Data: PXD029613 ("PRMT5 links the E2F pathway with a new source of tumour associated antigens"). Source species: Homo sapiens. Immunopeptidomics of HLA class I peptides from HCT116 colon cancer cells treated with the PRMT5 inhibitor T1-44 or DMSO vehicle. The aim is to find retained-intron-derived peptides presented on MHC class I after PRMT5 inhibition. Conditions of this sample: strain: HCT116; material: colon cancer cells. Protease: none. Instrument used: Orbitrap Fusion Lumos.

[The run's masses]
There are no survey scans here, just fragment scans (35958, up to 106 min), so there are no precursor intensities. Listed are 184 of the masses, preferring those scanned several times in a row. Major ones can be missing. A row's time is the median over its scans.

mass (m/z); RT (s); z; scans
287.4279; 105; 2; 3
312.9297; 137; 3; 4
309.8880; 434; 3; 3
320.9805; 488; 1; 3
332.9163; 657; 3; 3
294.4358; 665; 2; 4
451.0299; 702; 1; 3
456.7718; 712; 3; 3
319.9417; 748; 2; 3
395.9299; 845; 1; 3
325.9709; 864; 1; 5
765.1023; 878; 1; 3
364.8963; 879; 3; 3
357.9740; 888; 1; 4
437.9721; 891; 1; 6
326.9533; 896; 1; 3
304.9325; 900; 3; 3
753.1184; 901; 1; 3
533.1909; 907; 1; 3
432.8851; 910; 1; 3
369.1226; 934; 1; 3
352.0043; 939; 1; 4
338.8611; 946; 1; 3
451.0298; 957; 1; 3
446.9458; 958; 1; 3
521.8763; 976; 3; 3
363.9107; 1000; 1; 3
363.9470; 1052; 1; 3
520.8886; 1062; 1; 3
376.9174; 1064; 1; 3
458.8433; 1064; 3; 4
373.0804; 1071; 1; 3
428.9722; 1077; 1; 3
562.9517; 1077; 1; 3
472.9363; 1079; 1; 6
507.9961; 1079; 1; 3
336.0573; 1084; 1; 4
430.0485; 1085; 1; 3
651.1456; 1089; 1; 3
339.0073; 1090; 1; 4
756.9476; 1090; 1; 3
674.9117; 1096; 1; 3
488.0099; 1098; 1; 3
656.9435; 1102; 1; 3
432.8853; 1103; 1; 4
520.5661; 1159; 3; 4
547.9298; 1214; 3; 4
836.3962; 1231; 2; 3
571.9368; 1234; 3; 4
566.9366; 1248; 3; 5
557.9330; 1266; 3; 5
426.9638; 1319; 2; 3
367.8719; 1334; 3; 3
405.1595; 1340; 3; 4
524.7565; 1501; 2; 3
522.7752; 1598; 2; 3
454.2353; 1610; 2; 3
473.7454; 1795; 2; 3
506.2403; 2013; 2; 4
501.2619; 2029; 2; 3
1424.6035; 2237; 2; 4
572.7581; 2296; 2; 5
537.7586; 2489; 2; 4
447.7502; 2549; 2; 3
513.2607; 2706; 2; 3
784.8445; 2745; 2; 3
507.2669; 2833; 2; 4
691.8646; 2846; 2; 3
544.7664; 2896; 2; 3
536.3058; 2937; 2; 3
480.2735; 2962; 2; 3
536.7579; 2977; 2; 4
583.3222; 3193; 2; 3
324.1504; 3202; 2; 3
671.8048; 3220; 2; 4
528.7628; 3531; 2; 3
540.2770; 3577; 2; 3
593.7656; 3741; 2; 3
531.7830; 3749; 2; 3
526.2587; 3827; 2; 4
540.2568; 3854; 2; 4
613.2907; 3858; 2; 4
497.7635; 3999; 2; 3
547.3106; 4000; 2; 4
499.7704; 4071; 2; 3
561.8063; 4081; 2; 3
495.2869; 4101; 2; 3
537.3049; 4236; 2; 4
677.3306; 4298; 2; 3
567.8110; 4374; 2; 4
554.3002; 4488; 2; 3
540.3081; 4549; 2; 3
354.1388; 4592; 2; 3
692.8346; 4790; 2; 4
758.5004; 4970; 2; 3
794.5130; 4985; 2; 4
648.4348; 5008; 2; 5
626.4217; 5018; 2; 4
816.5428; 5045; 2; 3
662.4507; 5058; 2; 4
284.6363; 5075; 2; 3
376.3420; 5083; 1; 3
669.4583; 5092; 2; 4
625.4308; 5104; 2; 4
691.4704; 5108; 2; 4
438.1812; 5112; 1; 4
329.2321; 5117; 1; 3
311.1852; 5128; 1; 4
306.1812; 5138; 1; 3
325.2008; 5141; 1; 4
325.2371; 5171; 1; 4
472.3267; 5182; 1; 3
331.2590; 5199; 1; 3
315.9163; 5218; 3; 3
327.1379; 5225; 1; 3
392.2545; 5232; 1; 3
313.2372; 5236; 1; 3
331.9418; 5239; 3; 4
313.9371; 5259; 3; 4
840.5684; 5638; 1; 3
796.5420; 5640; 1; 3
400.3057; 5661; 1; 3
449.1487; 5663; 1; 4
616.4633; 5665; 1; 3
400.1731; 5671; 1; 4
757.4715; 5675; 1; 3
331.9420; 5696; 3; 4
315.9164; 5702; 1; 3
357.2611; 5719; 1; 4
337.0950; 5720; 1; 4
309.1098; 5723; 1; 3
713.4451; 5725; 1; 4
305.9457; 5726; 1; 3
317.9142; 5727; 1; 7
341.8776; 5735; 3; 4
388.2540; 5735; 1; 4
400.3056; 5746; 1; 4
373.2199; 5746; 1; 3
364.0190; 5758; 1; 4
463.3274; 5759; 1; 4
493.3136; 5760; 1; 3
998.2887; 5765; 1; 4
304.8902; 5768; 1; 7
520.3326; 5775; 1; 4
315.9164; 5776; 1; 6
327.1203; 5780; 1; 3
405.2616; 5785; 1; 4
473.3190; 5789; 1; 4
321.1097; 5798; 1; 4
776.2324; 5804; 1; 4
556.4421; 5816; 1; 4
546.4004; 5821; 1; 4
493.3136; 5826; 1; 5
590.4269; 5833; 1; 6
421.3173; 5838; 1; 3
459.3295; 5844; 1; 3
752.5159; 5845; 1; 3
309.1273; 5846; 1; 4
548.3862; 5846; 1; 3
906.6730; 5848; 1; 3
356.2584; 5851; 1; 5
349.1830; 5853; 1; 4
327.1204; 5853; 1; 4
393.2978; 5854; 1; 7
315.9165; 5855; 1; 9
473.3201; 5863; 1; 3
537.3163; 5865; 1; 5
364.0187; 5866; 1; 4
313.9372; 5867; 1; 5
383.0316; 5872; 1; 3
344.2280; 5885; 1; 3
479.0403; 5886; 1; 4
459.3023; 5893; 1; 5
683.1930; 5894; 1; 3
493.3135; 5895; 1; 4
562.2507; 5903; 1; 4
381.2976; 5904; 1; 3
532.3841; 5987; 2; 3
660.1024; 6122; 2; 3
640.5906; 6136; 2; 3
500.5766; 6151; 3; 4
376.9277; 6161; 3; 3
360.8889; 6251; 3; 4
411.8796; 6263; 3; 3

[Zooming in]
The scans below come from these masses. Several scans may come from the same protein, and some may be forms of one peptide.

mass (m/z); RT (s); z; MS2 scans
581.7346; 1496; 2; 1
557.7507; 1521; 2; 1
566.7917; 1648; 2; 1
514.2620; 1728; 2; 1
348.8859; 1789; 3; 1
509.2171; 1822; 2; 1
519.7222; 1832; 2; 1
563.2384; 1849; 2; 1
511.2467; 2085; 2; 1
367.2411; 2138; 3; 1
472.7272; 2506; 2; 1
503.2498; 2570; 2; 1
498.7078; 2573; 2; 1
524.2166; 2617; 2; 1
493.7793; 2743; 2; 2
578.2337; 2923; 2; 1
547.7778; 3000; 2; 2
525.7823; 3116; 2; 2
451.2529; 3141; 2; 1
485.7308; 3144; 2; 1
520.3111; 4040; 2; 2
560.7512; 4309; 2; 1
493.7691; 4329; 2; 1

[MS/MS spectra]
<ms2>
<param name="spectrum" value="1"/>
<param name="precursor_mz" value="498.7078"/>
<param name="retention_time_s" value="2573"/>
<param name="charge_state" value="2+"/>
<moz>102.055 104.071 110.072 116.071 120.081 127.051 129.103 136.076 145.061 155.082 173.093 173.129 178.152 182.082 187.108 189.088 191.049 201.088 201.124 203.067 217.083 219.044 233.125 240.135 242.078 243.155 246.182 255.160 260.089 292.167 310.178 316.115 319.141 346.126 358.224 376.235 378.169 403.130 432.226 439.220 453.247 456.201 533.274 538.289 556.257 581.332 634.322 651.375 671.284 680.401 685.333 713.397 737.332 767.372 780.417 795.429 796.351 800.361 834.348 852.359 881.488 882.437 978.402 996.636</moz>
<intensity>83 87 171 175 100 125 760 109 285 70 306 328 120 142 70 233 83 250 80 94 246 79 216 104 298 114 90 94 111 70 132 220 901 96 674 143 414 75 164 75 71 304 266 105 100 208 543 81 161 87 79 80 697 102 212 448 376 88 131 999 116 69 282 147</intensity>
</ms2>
Rank 1: GSDCTTIHY
Posterior probability: 99%
Alternatives: none
From: Cellular tumor antigen p53 (TP53, P04637)
What each peak is: 110.072 = H immonium; 127.051 = b2-18; 136.076 = Y immonium; 145.061 = b2; 182.082 = y1; 242.078 = b3-18; 260.089 = b3; 319.141 = y2; 432.226 = y3; 453.247 = int TTIH; 533.274 = y4; 634.322 = y5; 737.332 = y6; 834.348 = y7-18; 852.359 = y7

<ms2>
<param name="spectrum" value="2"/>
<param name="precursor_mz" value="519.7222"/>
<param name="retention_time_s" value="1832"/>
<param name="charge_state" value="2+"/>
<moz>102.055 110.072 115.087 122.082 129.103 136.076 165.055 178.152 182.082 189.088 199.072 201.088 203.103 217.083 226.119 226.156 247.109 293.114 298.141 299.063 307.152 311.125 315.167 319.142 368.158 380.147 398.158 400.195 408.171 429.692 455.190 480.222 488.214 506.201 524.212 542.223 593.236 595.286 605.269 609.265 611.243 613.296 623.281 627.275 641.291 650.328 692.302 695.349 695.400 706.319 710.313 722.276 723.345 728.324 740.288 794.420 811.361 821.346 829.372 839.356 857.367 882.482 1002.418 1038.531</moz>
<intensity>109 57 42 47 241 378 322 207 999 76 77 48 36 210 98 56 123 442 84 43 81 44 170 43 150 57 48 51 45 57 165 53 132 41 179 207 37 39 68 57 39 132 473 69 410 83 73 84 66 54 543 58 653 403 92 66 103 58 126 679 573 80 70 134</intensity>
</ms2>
Rank 1: TEHSSVSEY
Posterior probability: 99%
Alternatives: none
From: Epidermal growth factor receptor kinase substrate 8 (EPS8, Q12929)
What each peak is: 102.055 = E immonium; 110.072 = H immonium; 136.076 = Y immonium; 182.082 = y1; 189.088 = int SE-28; 199.072 = int SE-18; 203.103 = a2; 217.083 = int SE; 293.114 = y2-18; 311.125 = y2; 368.158 = b3; 380.147 = y3-18; 398.158 = y3; 455.190 = b4; 524.212 = b5-18; 542.223 = b5; 613.296 = a6; 623.281 = b6-18; 641.291 = b6; 710.313 = b7-18; 728.324 = b7; 829.372 = a8; 839.356 = b8-18; 857.367 = b8

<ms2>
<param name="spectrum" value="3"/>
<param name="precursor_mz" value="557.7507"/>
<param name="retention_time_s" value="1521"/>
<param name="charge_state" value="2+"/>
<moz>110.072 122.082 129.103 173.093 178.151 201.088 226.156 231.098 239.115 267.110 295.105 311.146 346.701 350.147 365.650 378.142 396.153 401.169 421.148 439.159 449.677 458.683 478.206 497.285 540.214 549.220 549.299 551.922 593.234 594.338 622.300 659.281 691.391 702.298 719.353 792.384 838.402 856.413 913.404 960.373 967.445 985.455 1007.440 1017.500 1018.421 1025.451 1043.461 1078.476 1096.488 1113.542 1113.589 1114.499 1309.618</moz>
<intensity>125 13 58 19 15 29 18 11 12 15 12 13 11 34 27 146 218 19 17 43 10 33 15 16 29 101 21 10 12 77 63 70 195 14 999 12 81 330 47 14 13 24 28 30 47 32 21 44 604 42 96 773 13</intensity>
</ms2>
Rank 1: EEHPGSRMTA
Posterior probability: 99%
Alternatives: none
From: UBX domain-containing protein 11 (UBXN11, Q5T124)
What each peak is: 110.072 = H immonium; 173.093 = y2-18; 231.098 = a2; 239.115 = int EH-28; 267.110 = int EH; 378.142 = b3-18; 396.153 = b3; 622.300 = y6; 719.353 = y7; 838.402 = y8-18; 856.413 = y8; 967.445 = y9-18; 985.455 = y9; 1007.440 = b9-18; 1025.451 = b9; 1114.499 = parent

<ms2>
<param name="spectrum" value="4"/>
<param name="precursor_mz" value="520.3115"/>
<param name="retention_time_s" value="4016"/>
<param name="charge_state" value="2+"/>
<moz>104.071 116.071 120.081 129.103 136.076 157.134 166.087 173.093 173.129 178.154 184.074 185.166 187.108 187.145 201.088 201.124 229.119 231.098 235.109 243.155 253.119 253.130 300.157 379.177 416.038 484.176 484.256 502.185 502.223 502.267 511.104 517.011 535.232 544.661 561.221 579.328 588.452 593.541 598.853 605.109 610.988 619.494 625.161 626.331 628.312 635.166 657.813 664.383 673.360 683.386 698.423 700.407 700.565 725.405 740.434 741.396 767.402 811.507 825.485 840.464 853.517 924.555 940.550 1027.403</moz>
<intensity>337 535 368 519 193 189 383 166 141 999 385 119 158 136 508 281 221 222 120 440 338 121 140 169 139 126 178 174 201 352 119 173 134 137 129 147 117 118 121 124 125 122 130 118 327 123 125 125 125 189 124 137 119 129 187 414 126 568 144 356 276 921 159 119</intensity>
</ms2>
Rank 1: VELERILAP
Posterior probability: 98%
Alternatives: none
From: Rapamycin-insensitive companion of mTOR (RICTOR, Q6R327)
What each peak is: 116.071 = y1; 187.108 = y2; 201.124 = a2; 229.119 = b2; 698.423 = y6; 740.434 = b6; 811.507 = y7; 853.517 = b7; 924.555 = b8; 940.550 = y8

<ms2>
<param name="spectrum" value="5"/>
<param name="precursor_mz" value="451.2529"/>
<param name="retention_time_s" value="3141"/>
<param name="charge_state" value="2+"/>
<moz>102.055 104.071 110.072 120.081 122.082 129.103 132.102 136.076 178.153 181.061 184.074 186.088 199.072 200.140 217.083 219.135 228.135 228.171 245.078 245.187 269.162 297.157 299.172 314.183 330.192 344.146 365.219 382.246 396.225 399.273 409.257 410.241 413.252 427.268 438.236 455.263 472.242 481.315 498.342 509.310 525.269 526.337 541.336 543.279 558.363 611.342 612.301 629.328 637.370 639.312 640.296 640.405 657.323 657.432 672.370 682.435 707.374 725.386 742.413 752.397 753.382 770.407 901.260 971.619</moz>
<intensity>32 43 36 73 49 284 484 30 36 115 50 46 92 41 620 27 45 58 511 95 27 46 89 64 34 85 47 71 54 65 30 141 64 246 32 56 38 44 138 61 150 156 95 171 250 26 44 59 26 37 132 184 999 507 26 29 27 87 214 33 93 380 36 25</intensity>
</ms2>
Rank 1: DEVKANLI
Posterior probability: 99%
Alternatives: none
From: Epidermal growth factor receptor kinase substrate 8 (EPS8, Q12929)
What each peak is: 102.055 = E immonium; 132.102 = y1; 186.088 = int AN; 200.140 = int KA; 217.083 = a2; 228.135 = int NL; 228.171 = int VK; 245.078 = b2; 245.187 = y2; 299.172 = int ANL; 314.183 = int KAN; 344.146 = b3; 413.252 = int VKAN; 427.268 = int KANL; 472.242 = b4; 525.269 = b5-18; 541.336 = y5-17; 543.279 = b5; 558.363 = y5; 629.328 = a6; 639.312 = b6-18; 640.296 = b6-17; 640.405 = y6-17; 657.323 = b6; 657.432 = y6; 742.413 = a7; 752.397 = b7-18; 753.382 = b7-17; 770.407 = b7

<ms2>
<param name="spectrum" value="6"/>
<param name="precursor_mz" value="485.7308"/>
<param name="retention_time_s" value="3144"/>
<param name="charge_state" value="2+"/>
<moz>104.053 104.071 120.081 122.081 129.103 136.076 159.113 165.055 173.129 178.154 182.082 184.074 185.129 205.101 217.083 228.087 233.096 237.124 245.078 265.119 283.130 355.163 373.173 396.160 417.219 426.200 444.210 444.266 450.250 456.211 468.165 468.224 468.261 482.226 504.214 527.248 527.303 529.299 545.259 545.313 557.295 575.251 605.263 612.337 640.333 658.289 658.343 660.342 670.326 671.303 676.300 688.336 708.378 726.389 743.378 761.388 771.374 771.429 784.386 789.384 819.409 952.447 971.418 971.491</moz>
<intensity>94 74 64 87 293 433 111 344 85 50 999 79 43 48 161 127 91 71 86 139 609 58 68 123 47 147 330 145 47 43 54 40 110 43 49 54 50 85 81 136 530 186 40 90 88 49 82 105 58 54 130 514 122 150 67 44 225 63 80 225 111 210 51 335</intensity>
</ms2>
Rank 1: DEKAIMTY
Posterior probability: 99%
Alternatives: none
From: Alpha-actinin-4 (ACTN4, O43707) (or a close relative)
What each peak is: 104.053 = M immonium; 136.076 = Y immonium; 182.082 = y1; 185.129 = int AI; 205.101 = int MT-28; 217.083 = a2; 233.096 = int MT; 245.078 = b2; 265.119 = y2-18; 283.130 = y2; 355.163 = b3-18; 373.173 = b3; 396.160 = y3-18; 417.219 = int AIMT; 426.200 = b4-18; 444.210 = b4; 444.266 = int KAIM; 529.299 = a5; 557.295 = b5; 660.342 = a6; 670.326 = b6-18; 671.303 = b6-17; 688.336 = b6; 708.378 = y6-18; 726.389 = y6; 761.388 = a7; 771.374 = b7-18; 789.384 = b7

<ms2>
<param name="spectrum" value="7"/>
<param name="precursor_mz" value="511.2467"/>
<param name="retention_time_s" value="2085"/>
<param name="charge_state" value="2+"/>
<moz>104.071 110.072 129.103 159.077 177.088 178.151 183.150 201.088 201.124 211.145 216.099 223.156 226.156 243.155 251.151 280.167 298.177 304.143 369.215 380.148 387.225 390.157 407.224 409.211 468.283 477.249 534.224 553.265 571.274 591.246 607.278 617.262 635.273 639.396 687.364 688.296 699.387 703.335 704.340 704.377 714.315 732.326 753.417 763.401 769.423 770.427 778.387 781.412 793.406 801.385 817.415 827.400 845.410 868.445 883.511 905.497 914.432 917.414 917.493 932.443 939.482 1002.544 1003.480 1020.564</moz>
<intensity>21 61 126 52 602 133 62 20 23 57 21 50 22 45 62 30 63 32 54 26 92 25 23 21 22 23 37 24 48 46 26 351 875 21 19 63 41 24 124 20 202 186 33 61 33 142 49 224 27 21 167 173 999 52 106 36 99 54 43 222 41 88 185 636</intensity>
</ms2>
Rank 1: KEM(ox)ETPLSA
Posterior probability: 99%
Alternatives: none
From: BAG family molecular chaperone regulator 1 (BAG1, Q99933)
What each peak is: 159.077 = y2-18; 177.088 = y2; 183.150 = int PL-28; 201.124 = int LS; 211.145 = int PL; 280.167 = int PLS-18; 298.177 = int PLS; 369.215 = y4-18; 387.225 = y4; 534.224 = b4; 571.274 = b5-64; 607.278 = a5; 617.262 = b5-18; 635.273 = b5; 714.315 = b6-18; 732.326 = b6; 781.412 = b7-64; 817.415 = a7; 827.400 = b7-18; 845.410 = b7; 868.445 = b8-64; 914.432 = b8-18; 932.443 = b8

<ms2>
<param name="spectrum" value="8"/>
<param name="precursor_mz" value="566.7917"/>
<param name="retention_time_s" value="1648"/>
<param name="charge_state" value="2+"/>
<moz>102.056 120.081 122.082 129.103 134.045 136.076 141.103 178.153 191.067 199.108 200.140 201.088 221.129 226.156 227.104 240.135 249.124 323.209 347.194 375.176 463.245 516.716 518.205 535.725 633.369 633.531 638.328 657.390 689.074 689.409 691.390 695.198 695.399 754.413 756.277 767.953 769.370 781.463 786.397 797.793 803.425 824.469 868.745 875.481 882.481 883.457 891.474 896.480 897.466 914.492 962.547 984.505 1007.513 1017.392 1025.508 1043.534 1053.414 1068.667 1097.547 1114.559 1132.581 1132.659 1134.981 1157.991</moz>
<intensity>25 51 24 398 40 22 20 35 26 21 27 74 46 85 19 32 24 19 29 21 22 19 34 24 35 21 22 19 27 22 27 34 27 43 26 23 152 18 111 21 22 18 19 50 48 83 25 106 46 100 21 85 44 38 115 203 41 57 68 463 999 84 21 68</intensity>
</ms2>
Rank 1: QEQRIMKEA
Posterior probability: 99%
Alternatives: none
From: DDB1- and CUL4-associated factor 13 (DCAF13, Q9NV06)
What each peak is: 102.056 = E immonium; 201.088 = y2-18; 347.194 = y3; 638.328 = b5-17; 769.370 = b6-17; 786.397 = b6; 875.481 = y7; 896.480 = b7-18; 897.466 = b7-17; 914.492 = b7; 1043.534 = b8; 1132.581 = parent

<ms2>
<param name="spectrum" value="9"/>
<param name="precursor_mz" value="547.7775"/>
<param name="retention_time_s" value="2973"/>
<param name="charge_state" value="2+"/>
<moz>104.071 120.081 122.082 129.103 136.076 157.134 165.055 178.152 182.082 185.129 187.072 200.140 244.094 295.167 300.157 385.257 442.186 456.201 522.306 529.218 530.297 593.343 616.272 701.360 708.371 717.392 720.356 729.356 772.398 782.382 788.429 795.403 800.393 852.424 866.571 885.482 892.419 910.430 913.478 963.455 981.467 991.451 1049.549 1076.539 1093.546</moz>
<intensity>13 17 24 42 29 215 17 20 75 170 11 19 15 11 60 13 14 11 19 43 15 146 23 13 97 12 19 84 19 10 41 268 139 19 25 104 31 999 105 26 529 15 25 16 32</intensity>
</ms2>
Rank 1: LADSDARALY
Posterior probability: 99%
Alternatives: none
From: Annexin A1 (ANXA1, P04083)
What each peak is: 136.076 = Y immonium; 157.134 = a2; 182.082 = y1; 185.129 = b2; 187.072 = int AD; 295.167 = y2; 300.157 = b3; 522.306 = y4; 593.343 = y5; 701.360 = a7; 708.371 = y6; 729.356 = b7; 772.398 = a8; 782.382 = b8-18; 795.403 = y7; 800.393 = b8; 885.482 = a9; 892.419 = y8-18; 910.430 = y8; 913.478 = b9; 963.455 = y9-18; 981.467 = y9

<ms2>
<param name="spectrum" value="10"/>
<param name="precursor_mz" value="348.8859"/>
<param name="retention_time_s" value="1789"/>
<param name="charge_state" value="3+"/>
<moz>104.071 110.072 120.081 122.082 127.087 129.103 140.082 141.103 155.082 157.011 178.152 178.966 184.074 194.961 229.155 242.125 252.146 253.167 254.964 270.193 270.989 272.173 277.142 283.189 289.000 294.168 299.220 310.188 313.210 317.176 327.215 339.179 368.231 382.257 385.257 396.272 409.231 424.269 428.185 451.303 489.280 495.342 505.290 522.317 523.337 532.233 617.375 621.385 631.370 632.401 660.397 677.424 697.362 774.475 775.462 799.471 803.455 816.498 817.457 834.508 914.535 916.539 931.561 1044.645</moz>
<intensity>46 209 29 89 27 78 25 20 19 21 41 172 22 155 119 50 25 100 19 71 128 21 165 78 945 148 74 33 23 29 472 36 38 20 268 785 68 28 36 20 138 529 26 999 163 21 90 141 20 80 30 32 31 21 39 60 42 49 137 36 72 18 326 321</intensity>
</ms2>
Rank 1: LRPGVHRPL
Posterior probability: 45%
Alternatives: LRPGVRHPL [30%]; none of these [25%]
What each peak is, taking the likeliest candidate: 110.072 = H immonium; 127.087 = b2-17^2+; 229.155 = y2; 253.167 = b2-17; 270.193 = b2; 368.231 = y3-17; 385.257 = y3; 396.272 = a4; 424.269 = b4; 495.342 = a5; 505.290 = y4-17; 522.317 = y4; 523.337 = b5; 621.385 = y5; 632.401 = a6; 660.397 = b6; 775.462 = y7; 799.471 = b7-17; 816.498 = b7; 914.535 = y8-17; 931.561 = y8; 1044.645 = parent

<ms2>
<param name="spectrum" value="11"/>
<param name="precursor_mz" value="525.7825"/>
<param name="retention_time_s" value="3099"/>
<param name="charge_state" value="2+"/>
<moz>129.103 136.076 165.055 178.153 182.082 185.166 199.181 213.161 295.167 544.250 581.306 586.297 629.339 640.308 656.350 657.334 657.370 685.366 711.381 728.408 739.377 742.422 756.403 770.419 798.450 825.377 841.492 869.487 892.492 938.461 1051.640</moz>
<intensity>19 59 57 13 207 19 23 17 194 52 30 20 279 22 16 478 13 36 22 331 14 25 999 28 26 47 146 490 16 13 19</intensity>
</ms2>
Rank 1: ASDRNIVLY
Posterior probability: 99%
Alternatives: none
From: DDB1- and CUL4-associated factor 13 (DCAF13, Q9NV06)
What each peak is: 136.076 = Y immonium; 182.082 = y1; 185.166 = int IV-28; 213.161 = int IV; 295.167 = y2; 544.250 = b5; 629.339 = a6; 640.308 = b6-17; 657.334 = b6; 728.408 = a7; 739.377 = b7-17; 756.403 = b7; 841.492 = a8; 869.487 = b8; 892.492 = y7

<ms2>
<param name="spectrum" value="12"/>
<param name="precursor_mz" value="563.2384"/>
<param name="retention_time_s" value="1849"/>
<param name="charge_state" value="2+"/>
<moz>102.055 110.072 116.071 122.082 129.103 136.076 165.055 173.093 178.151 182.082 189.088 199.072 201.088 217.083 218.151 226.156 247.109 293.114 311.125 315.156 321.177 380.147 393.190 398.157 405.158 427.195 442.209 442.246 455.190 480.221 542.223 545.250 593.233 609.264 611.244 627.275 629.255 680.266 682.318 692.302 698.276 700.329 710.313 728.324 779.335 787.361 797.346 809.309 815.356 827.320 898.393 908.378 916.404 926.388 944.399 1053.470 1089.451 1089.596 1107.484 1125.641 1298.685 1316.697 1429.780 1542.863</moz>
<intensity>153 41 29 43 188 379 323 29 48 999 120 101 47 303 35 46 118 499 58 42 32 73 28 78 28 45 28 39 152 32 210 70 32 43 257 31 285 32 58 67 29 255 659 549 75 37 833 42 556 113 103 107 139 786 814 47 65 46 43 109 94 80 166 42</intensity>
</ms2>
Compared with scan 2, the neutral mass is about 87.03 Da heavier. The peaks in common include scan 2's y1, y2 and y3. Moved by the same mass: that scan's b3 to 455.190 (b4 here), b4 to 542.223 (b5 here), b5 to 629.255 (b6 here), b6 to 728.324 (b7 here), b7 to 815.356 (b8 here).
Rank 1: STEHSSVSEY
Posterior probability: 99%
Alternatives: none
From: Epidermal growth factor receptor kinase substrate 8 (EPS8, Q12929)
What each peak is: 102.055 = E immonium; 110.072 = H immonium; 136.076 = Y immonium; 182.082 = y1; 189.088 = b2; 199.072 = int SE-18; 217.083 = int SE; 293.114 = y2-18; 311.125 = y2; 380.147 = y3-18; 398.157 = y3; 427.195 = a4; 455.190 = b4; 542.223 = b5; 611.244 = b6-18; 629.255 = b6; 700.329 = a7; 710.313 = b7-18; 728.324 = b7; 787.361 = a8; 797.346 = b8-18; 815.356 = b8; 916.404 = a9; 926.388 = b9-18; 944.399 = b9

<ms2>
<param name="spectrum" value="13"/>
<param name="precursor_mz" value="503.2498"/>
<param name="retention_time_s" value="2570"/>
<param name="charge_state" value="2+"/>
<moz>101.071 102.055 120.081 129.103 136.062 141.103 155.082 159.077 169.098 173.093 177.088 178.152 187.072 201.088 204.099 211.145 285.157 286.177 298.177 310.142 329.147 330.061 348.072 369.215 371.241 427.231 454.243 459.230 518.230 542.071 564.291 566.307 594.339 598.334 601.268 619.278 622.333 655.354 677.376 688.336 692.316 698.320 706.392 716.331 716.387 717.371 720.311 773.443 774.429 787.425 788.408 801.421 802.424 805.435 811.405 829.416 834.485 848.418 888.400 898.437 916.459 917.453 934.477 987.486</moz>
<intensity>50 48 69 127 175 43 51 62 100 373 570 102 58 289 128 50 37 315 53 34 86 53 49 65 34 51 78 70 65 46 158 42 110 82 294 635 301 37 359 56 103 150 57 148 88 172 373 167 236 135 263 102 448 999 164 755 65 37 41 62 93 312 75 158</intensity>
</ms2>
Against scan 7, the neutral mass is about 15.99 Da lighter. The peaks in common include scan 7's y2. Moved by the same mass: scan 7's b4 to 518.230, b5 to 619.278, b6 to 716.331, b7 to 829.416.
Rank 1: KEMETPLSA
Posterior probability: 99%
Alternatives: none
From: BAG family molecular chaperone regulator 1 (BAG1, Q99933)
What each peak is: 102.055 = E immonium; 159.077 = y2-18; 177.088 = y2; 298.177 = int PLS; 310.142 = b5^2+; 369.215 = y4-18; 518.230 = b4; 601.268 = b5-18; 619.278 = b5; 688.336 = a6; 698.320 = b6-18; 716.331 = b6; 801.421 = a7; 811.405 = b7-18; 829.416 = b7; 898.437 = b8-18
Probable second peptide in the scan: AEQLRGFNA/2 at m/z 503.26, with 201.088 = b2; 204.099 = y2; 329.147 = b3; 564.291 = y5; 598.334 = b5; 655.354 = b6; 677.376 = y6; 802.424 = b7; 805.435 = y7; 934.477 = y8

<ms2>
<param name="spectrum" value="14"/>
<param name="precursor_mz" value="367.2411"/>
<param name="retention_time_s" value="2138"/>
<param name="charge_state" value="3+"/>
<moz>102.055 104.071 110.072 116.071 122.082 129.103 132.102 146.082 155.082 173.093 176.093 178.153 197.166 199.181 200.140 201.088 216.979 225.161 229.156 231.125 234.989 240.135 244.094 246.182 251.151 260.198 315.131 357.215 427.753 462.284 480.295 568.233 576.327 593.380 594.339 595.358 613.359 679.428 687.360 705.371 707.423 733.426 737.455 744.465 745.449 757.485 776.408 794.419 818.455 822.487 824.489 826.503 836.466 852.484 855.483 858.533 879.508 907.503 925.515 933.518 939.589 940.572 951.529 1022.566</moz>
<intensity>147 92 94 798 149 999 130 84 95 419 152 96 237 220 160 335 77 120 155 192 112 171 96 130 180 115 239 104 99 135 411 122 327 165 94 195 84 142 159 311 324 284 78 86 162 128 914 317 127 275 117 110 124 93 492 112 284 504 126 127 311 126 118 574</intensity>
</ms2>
Rank 1: KLIEKEVKI
Posterior probability: 90%
Alternatives: none
From: Pleckstrin homology-like domain family B member 2 (PHLDB2, Q86SQ0)
What each peak is: 102.055 = E immonium; 132.102 = y1; 225.161 = b2-17; 260.198 = y2; 745.449 = y6; 858.533 = y7

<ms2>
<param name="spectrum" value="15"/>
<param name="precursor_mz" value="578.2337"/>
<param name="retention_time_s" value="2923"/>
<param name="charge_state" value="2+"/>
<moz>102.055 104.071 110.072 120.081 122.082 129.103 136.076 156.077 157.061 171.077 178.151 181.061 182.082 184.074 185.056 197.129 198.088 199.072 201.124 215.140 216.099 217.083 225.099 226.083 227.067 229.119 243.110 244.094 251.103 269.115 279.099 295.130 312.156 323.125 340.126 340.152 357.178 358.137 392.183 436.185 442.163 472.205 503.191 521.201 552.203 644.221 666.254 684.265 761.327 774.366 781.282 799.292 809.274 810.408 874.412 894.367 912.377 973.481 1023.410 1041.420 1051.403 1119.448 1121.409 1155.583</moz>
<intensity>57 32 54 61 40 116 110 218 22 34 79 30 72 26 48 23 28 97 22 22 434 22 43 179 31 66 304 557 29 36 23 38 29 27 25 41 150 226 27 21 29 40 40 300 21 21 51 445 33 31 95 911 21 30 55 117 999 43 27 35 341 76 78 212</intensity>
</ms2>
Rank 1: NELDYYDSH
Posterior probability: 99%
Alternatives: none
From: Alpha-actinin-4 (ACTN4, O43707)
What each peak is: 102.055 = E immonium; 110.072 = H immonium; 136.076 = Y immonium; 156.077 = y1; 201.124 = int LD-28; 216.099 = a2; 225.099 = y2-18; 226.083 = b2-18; 227.067 = b2-17; 229.119 = int LD; 243.110 = y2; 244.094 = b2; 251.103 = int DY-28; 279.099 = int DY; 340.126 = y3-18; 340.152 = b3-17; 357.178 = b3; 358.137 = y3; 392.183 = int LDY; 442.163 = int DYY; 472.205 = b4; 503.191 = y4-18; 521.201 = y4; 666.254 = y5-18; 684.265 = y5; 781.282 = y6-18; 799.292 = y6; 894.367 = y7-18; 912.377 = y7; 1023.410 = y8-18; 1041.420 = y8

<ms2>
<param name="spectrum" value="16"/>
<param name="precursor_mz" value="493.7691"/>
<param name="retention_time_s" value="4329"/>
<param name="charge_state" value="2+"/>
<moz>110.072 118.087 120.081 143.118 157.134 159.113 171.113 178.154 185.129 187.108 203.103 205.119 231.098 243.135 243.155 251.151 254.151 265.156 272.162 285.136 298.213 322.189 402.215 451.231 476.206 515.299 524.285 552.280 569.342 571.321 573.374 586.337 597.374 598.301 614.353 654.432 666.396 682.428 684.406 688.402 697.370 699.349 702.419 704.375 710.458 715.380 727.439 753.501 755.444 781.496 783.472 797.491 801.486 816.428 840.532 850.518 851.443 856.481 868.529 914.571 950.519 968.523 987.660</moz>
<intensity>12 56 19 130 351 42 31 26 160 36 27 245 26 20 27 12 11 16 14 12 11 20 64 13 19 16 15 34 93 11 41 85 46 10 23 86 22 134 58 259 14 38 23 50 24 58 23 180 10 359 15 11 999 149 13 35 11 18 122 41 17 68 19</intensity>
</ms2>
Rank 1: GLTEALHFV
Posterior probability: 99%
Alternatives: none
From: Major centromere autoantigen B (CENPB, P07199)
What each peak is: 110.072 = H immonium; 118.087 = y1; 120.081 = F immonium; 143.118 = a2; 171.113 = b2; 254.151 = b3-18; 265.156 = y2; 272.162 = b3; 402.215 = y3; 515.299 = y4; 586.337 = y5; 697.370 = y6-18; 704.375 = b7-18; 715.380 = y6; 816.428 = y7; 851.443 = b8-18
Probable second peptide in the scan: ALLDRIVSV/2 at m/z 493.31, with 185.129 = b2; 205.119 = y2; 298.213 = b3; 569.342 = b5; 573.374 = y5; 682.428 = b6; 688.402 = y6; 781.496 = b7; 801.486 = y7; 868.529 = b8; 914.571 = y8

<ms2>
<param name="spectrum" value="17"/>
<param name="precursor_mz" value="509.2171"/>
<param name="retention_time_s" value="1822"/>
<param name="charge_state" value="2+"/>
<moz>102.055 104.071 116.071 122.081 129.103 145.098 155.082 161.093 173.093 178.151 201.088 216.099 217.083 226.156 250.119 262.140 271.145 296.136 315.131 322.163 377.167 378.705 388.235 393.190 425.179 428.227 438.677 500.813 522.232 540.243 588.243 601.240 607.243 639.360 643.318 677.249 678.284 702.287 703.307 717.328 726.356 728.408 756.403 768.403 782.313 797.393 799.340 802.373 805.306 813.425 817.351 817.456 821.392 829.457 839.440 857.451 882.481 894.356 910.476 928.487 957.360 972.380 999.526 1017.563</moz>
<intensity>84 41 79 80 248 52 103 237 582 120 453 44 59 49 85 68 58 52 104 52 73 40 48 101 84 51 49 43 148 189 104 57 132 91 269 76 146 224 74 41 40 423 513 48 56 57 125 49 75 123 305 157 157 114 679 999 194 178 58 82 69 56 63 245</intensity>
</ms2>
Rank 1: AENYEGHTP
Posterior probability: 99%
Alternatives: none
From: NF-kappa-B inhibitor beta (NFKBIB, Q15653)
What each peak is: 102.055 = E immonium; 116.071 = y1; 173.093 = a2; 201.088 = b2; 296.136 = int GHT; 315.131 = b3; 393.190 = y4-18; 425.179 = int EGHT; 522.232 = y5-18; 540.243 = y5; 607.243 = b5; 703.307 = y6; 799.340 = y7-18; 817.351 = y7

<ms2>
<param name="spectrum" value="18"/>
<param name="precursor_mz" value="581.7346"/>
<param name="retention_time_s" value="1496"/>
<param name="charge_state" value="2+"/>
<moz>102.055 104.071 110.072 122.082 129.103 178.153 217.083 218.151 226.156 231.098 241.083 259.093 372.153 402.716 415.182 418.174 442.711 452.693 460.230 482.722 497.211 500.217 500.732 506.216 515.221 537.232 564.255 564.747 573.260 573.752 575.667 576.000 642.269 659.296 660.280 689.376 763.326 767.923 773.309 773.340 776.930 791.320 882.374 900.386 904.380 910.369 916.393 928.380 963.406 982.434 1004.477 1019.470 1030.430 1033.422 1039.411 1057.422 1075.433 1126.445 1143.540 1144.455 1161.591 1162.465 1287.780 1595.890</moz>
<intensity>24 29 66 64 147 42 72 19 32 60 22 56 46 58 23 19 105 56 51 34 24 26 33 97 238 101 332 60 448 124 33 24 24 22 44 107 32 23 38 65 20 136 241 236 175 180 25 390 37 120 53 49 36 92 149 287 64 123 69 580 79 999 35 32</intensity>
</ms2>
Rank 1: EEMNRMHES
Posterior probability: 99%
Alternatives: none
From: Guanine nucleotide-binding protein G(i) subunit alpha-3 (GNAI3, P08754) (or a close relative)
What each peak is: 102.055 = a1; 110.072 = H immonium; 217.083 = y2-18; 231.098 = a2; 241.083 = b2-18; 259.093 = b2; 372.153 = y3; 452.693 = y7^2+; 642.269 = b5-18; 659.296 = y5; 660.280 = b5; 763.326 = a6; 773.309 = b6-18; 773.340 = y6; 791.320 = b6; 900.386 = a7; 904.380 = y7; 910.369 = b7-18; 928.380 = b7; 1033.422 = y8; 1039.411 = b8-18; 1057.422 = b8; 1162.465 = parent

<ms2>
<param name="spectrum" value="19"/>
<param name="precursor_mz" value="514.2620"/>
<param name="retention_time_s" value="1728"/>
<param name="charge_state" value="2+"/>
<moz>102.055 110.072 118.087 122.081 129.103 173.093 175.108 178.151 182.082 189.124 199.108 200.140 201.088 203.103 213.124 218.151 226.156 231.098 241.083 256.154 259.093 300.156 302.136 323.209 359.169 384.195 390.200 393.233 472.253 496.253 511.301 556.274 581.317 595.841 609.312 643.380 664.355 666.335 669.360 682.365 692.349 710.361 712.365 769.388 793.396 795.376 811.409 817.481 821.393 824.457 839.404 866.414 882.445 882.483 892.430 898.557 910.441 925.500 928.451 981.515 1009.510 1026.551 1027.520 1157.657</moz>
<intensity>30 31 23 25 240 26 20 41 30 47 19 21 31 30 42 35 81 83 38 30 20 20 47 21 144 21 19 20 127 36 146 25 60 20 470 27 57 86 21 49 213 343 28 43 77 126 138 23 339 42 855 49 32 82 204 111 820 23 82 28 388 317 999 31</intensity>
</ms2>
Rank 1: RSDIHTEAV
Posterior probability: 99%
Alternatives: none
From: Disco-interacting protein 2 homolog B (DIP2B, Q9P265)
What each peak is: 102.055 = E immonium; 110.072 = H immonium; 118.087 = y1; 173.093 = int EA-28; 189.124 = y2; 201.088 = int EA; 203.103 = int TE-28; 231.098 = int TE; 300.156 = y3-18; 302.136 = int TEA; 359.169 = b3; 472.253 = b4; 556.274 = y5; 581.317 = a5; 609.312 = b5; 669.360 = y6; 682.365 = a6; 692.349 = b6-18; 710.361 = b6; 811.409 = a7; 821.393 = b7-18; 839.404 = b7; 882.445 = a8; 892.430 = b8-18; 910.441 = b8; 1027.520 = parent

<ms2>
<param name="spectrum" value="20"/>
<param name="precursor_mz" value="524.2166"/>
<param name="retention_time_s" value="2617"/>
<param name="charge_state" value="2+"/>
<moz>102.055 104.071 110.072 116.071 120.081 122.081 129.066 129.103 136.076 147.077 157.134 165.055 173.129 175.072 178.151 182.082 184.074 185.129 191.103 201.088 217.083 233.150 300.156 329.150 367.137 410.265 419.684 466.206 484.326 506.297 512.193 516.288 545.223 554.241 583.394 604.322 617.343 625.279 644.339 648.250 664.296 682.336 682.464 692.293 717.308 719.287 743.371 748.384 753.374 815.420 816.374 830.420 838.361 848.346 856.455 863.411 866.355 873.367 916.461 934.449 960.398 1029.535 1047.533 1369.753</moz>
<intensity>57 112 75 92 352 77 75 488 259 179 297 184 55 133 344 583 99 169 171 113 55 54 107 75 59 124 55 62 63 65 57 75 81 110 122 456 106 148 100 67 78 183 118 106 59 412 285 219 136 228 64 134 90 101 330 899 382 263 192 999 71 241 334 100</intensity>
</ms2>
Rank 1: SSDDKDAFY
Posterior probability: 98%
Alternatives: none
From: Ornithine decarboxylase (ODC1, P11926)
What each peak is: 120.081 = F immonium; 136.076 = Y immonium; 147.077 = a2; 175.072 = b2; 182.082 = y1; 329.150 = y2; 648.250 = b6; 719.287 = b7; 838.361 = a8; 848.346 = b8-18; 866.355 = b8; 873.367 = y7; 960.398 = y8
Probable second peptide in the scan: IADMGHLKY/2 at m/z 524.27, with 185.129 = b2; 300.156 = b3; 617.343 = y5; 625.279 = b6; 748.384 = y6; 863.411 = y7; 934.449 = y8

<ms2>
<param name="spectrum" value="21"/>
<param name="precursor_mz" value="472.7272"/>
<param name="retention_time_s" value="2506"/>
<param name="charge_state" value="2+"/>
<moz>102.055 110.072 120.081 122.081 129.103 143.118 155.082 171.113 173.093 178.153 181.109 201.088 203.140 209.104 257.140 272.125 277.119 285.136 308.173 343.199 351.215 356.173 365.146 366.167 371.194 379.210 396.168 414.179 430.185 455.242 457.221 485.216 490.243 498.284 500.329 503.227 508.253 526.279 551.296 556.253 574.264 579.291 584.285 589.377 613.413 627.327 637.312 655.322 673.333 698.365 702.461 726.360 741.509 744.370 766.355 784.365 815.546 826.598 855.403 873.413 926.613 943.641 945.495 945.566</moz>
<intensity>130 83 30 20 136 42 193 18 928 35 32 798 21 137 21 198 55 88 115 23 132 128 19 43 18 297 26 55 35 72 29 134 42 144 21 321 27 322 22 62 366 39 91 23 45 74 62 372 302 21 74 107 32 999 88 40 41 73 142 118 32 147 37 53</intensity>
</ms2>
Rank 1: AEAVAHFEA
Posterior probability: 99%
Alternatives: none
From: F-box only protein 46 (FBXO46, Q6PJ61)
What each peak is: 102.055 = E immonium; 110.072 = H immonium; 120.081 = F immonium; 143.118 = int AV-28; 171.113 = int AV; 173.093 = a2; 181.109 = int AH-28; 201.088 = b2; 209.104 = int AH; 257.140 = int HF-28; 272.125 = b3; 277.119 = int FE; 285.136 = int HF; 308.173 = int VAH; 343.199 = a4; 356.173 = int AHF; 366.167 = y3; 371.194 = b4; 379.210 = int AVAH; 396.168 = int HFE-18; 414.179 = int HFE; 455.242 = int VAHF; 485.216 = y4-18; 503.227 = y4; 551.296 = a6; 556.253 = y5-18; 574.264 = y5; 579.291 = b6; 655.322 = y6-18; 673.333 = y6; 698.365 = a7; 726.360 = b7; 744.370 = y7; 855.403 = b8; 873.413 = y8

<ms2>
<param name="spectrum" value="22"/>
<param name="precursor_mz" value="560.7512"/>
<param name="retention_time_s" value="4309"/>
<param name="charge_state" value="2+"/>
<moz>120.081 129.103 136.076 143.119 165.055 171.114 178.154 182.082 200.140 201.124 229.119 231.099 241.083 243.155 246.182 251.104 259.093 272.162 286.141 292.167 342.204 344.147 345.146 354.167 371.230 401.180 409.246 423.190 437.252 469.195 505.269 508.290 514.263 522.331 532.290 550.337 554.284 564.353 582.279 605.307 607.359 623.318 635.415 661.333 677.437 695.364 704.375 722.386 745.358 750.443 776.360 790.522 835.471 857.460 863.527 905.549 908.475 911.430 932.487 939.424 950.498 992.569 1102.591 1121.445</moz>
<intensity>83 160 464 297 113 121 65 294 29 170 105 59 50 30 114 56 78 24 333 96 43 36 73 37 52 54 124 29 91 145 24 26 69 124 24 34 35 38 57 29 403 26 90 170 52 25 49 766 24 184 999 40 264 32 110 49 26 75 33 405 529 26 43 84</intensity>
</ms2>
Rank 1: DERIFDYY
Posterior probability: 99%
Alternatives: none
From: Storkhead-box protein 1 (STOX1, Q6ZVD7)
What each peak is: 120.081 = F immonium; 136.076 = Y immonium; 182.082 = y1; 345.146 = y2; 401.180 = b3; 514.263 = b4; 532.290 = int RIFD; 661.333 = b5; 776.360 = b6; 911.430 = a7; 939.424 = b7
Probable second peptide in the scan: GLDIDGIYRV/2 at m/z 560.80, with 171.114 = b2; 286.141 = b3; 437.252 = y3; 550.337 = y4; 607.359 = y5; 722.386 = y6; 835.471 = y7; 950.498 = y8

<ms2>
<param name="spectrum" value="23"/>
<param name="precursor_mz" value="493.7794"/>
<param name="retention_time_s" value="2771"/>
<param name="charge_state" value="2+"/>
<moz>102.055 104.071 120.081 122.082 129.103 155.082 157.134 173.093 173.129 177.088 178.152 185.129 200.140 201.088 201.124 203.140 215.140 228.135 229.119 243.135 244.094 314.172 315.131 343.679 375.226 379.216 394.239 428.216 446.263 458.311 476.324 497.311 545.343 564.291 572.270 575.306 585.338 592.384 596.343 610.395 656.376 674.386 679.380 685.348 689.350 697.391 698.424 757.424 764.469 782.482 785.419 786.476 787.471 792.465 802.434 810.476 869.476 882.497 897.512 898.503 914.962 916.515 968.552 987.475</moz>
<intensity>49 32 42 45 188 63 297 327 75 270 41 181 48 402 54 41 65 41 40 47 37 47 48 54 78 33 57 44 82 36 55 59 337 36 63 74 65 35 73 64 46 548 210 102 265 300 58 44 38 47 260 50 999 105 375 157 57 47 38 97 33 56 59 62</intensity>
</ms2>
Rank 1: ALLNEAKEV
Posterior probability: 99%
Alternatives: none
From: Rapamycin-insensitive companion of mTOR (RICTOR, Q6R327)
What each peak is: 102.055 = E immonium; 157.134 = a2; 185.129 = b2; 229.119 = y2-18; 315.131 = int NEA; 375.226 = y3; 428.216 = int LNEA; 446.263 = y4; 575.306 = y5; 689.350 = y6; 802.434 = y7; 869.476 = b8; 897.512 = y8-18

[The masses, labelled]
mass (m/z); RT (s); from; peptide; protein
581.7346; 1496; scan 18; EEMNRMHES; GNAI3 (or a close relative)
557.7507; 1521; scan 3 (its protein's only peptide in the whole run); EEHPGSRMTA; UBXN11 (rests on one peptide)
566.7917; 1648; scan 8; QEQRIMKEA; DCAF13
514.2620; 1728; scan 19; RSDIHTEAV; DIP2B
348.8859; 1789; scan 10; LRPGVHRPL (only a guess); -
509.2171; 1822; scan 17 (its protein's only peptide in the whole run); AENYEGHTP; NFKBIB (rests on one peptide)
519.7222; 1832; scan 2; TEHSSVSEY; EPS8
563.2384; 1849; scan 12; STEHSSVSEY; EPS8
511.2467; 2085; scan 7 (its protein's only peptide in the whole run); KEM(ox)ETPLSA; BAG1 (rests on one peptide)
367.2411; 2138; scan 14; KLIEKEVKI; PHLDB2
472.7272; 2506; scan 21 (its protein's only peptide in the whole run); AEAVAHFEA; FBXO46 (rests on one peptide)
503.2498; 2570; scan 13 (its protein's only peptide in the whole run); KEMETPLSA; BAG1 (rests on one peptide)
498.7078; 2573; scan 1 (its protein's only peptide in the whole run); GSDCTTIHY; TP53 (rests on one peptide)
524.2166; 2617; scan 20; SSDDKDAFY; ODC1
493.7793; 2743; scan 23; ALLNEAKEV; RICTOR
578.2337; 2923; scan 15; NELDYYDSH; ACTN4
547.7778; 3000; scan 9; LADSDARALY; ANXA1
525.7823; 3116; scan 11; ASDRNIVLY; DCAF13
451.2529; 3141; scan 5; DEVKANLI; EPS8
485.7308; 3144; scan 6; DEKAIMTY; ACTN4 (or a close relative)
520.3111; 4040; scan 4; VELERILAP; RICTOR
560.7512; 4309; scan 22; DERIFDYY; STOX1
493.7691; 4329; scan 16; GLTEALHFV; CENPB

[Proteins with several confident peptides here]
- Scans 2, 5 and 12: 3 peptides of Epidermal growth factor receptor kinase substrate 8 (EPS8, Q12929). These scans cover residues 169-176 and 476-485 of its 822 residues.
- Scans 4 and 23: 2 peptides of Rapamycin-insensitive companion of mTOR (RICTOR, Q6R327). These scans cover residues 91-99 and 248-256 of its 1708 residues.
- Scans 6 and 15: 2 peptides of Alpha-actinin-4 (ACTN4, O43707). These scans cover residues 253-260 and 481-489 of its 911 residues. 1 of the peptides could also come from a close relative.
- Scans 8 and 11: 2 peptides of DDB1- and CUL4-associated factor 13 (DCAF13, Q9NV06). These scans cover residues 216-224 and 405-413 of its 445 residues.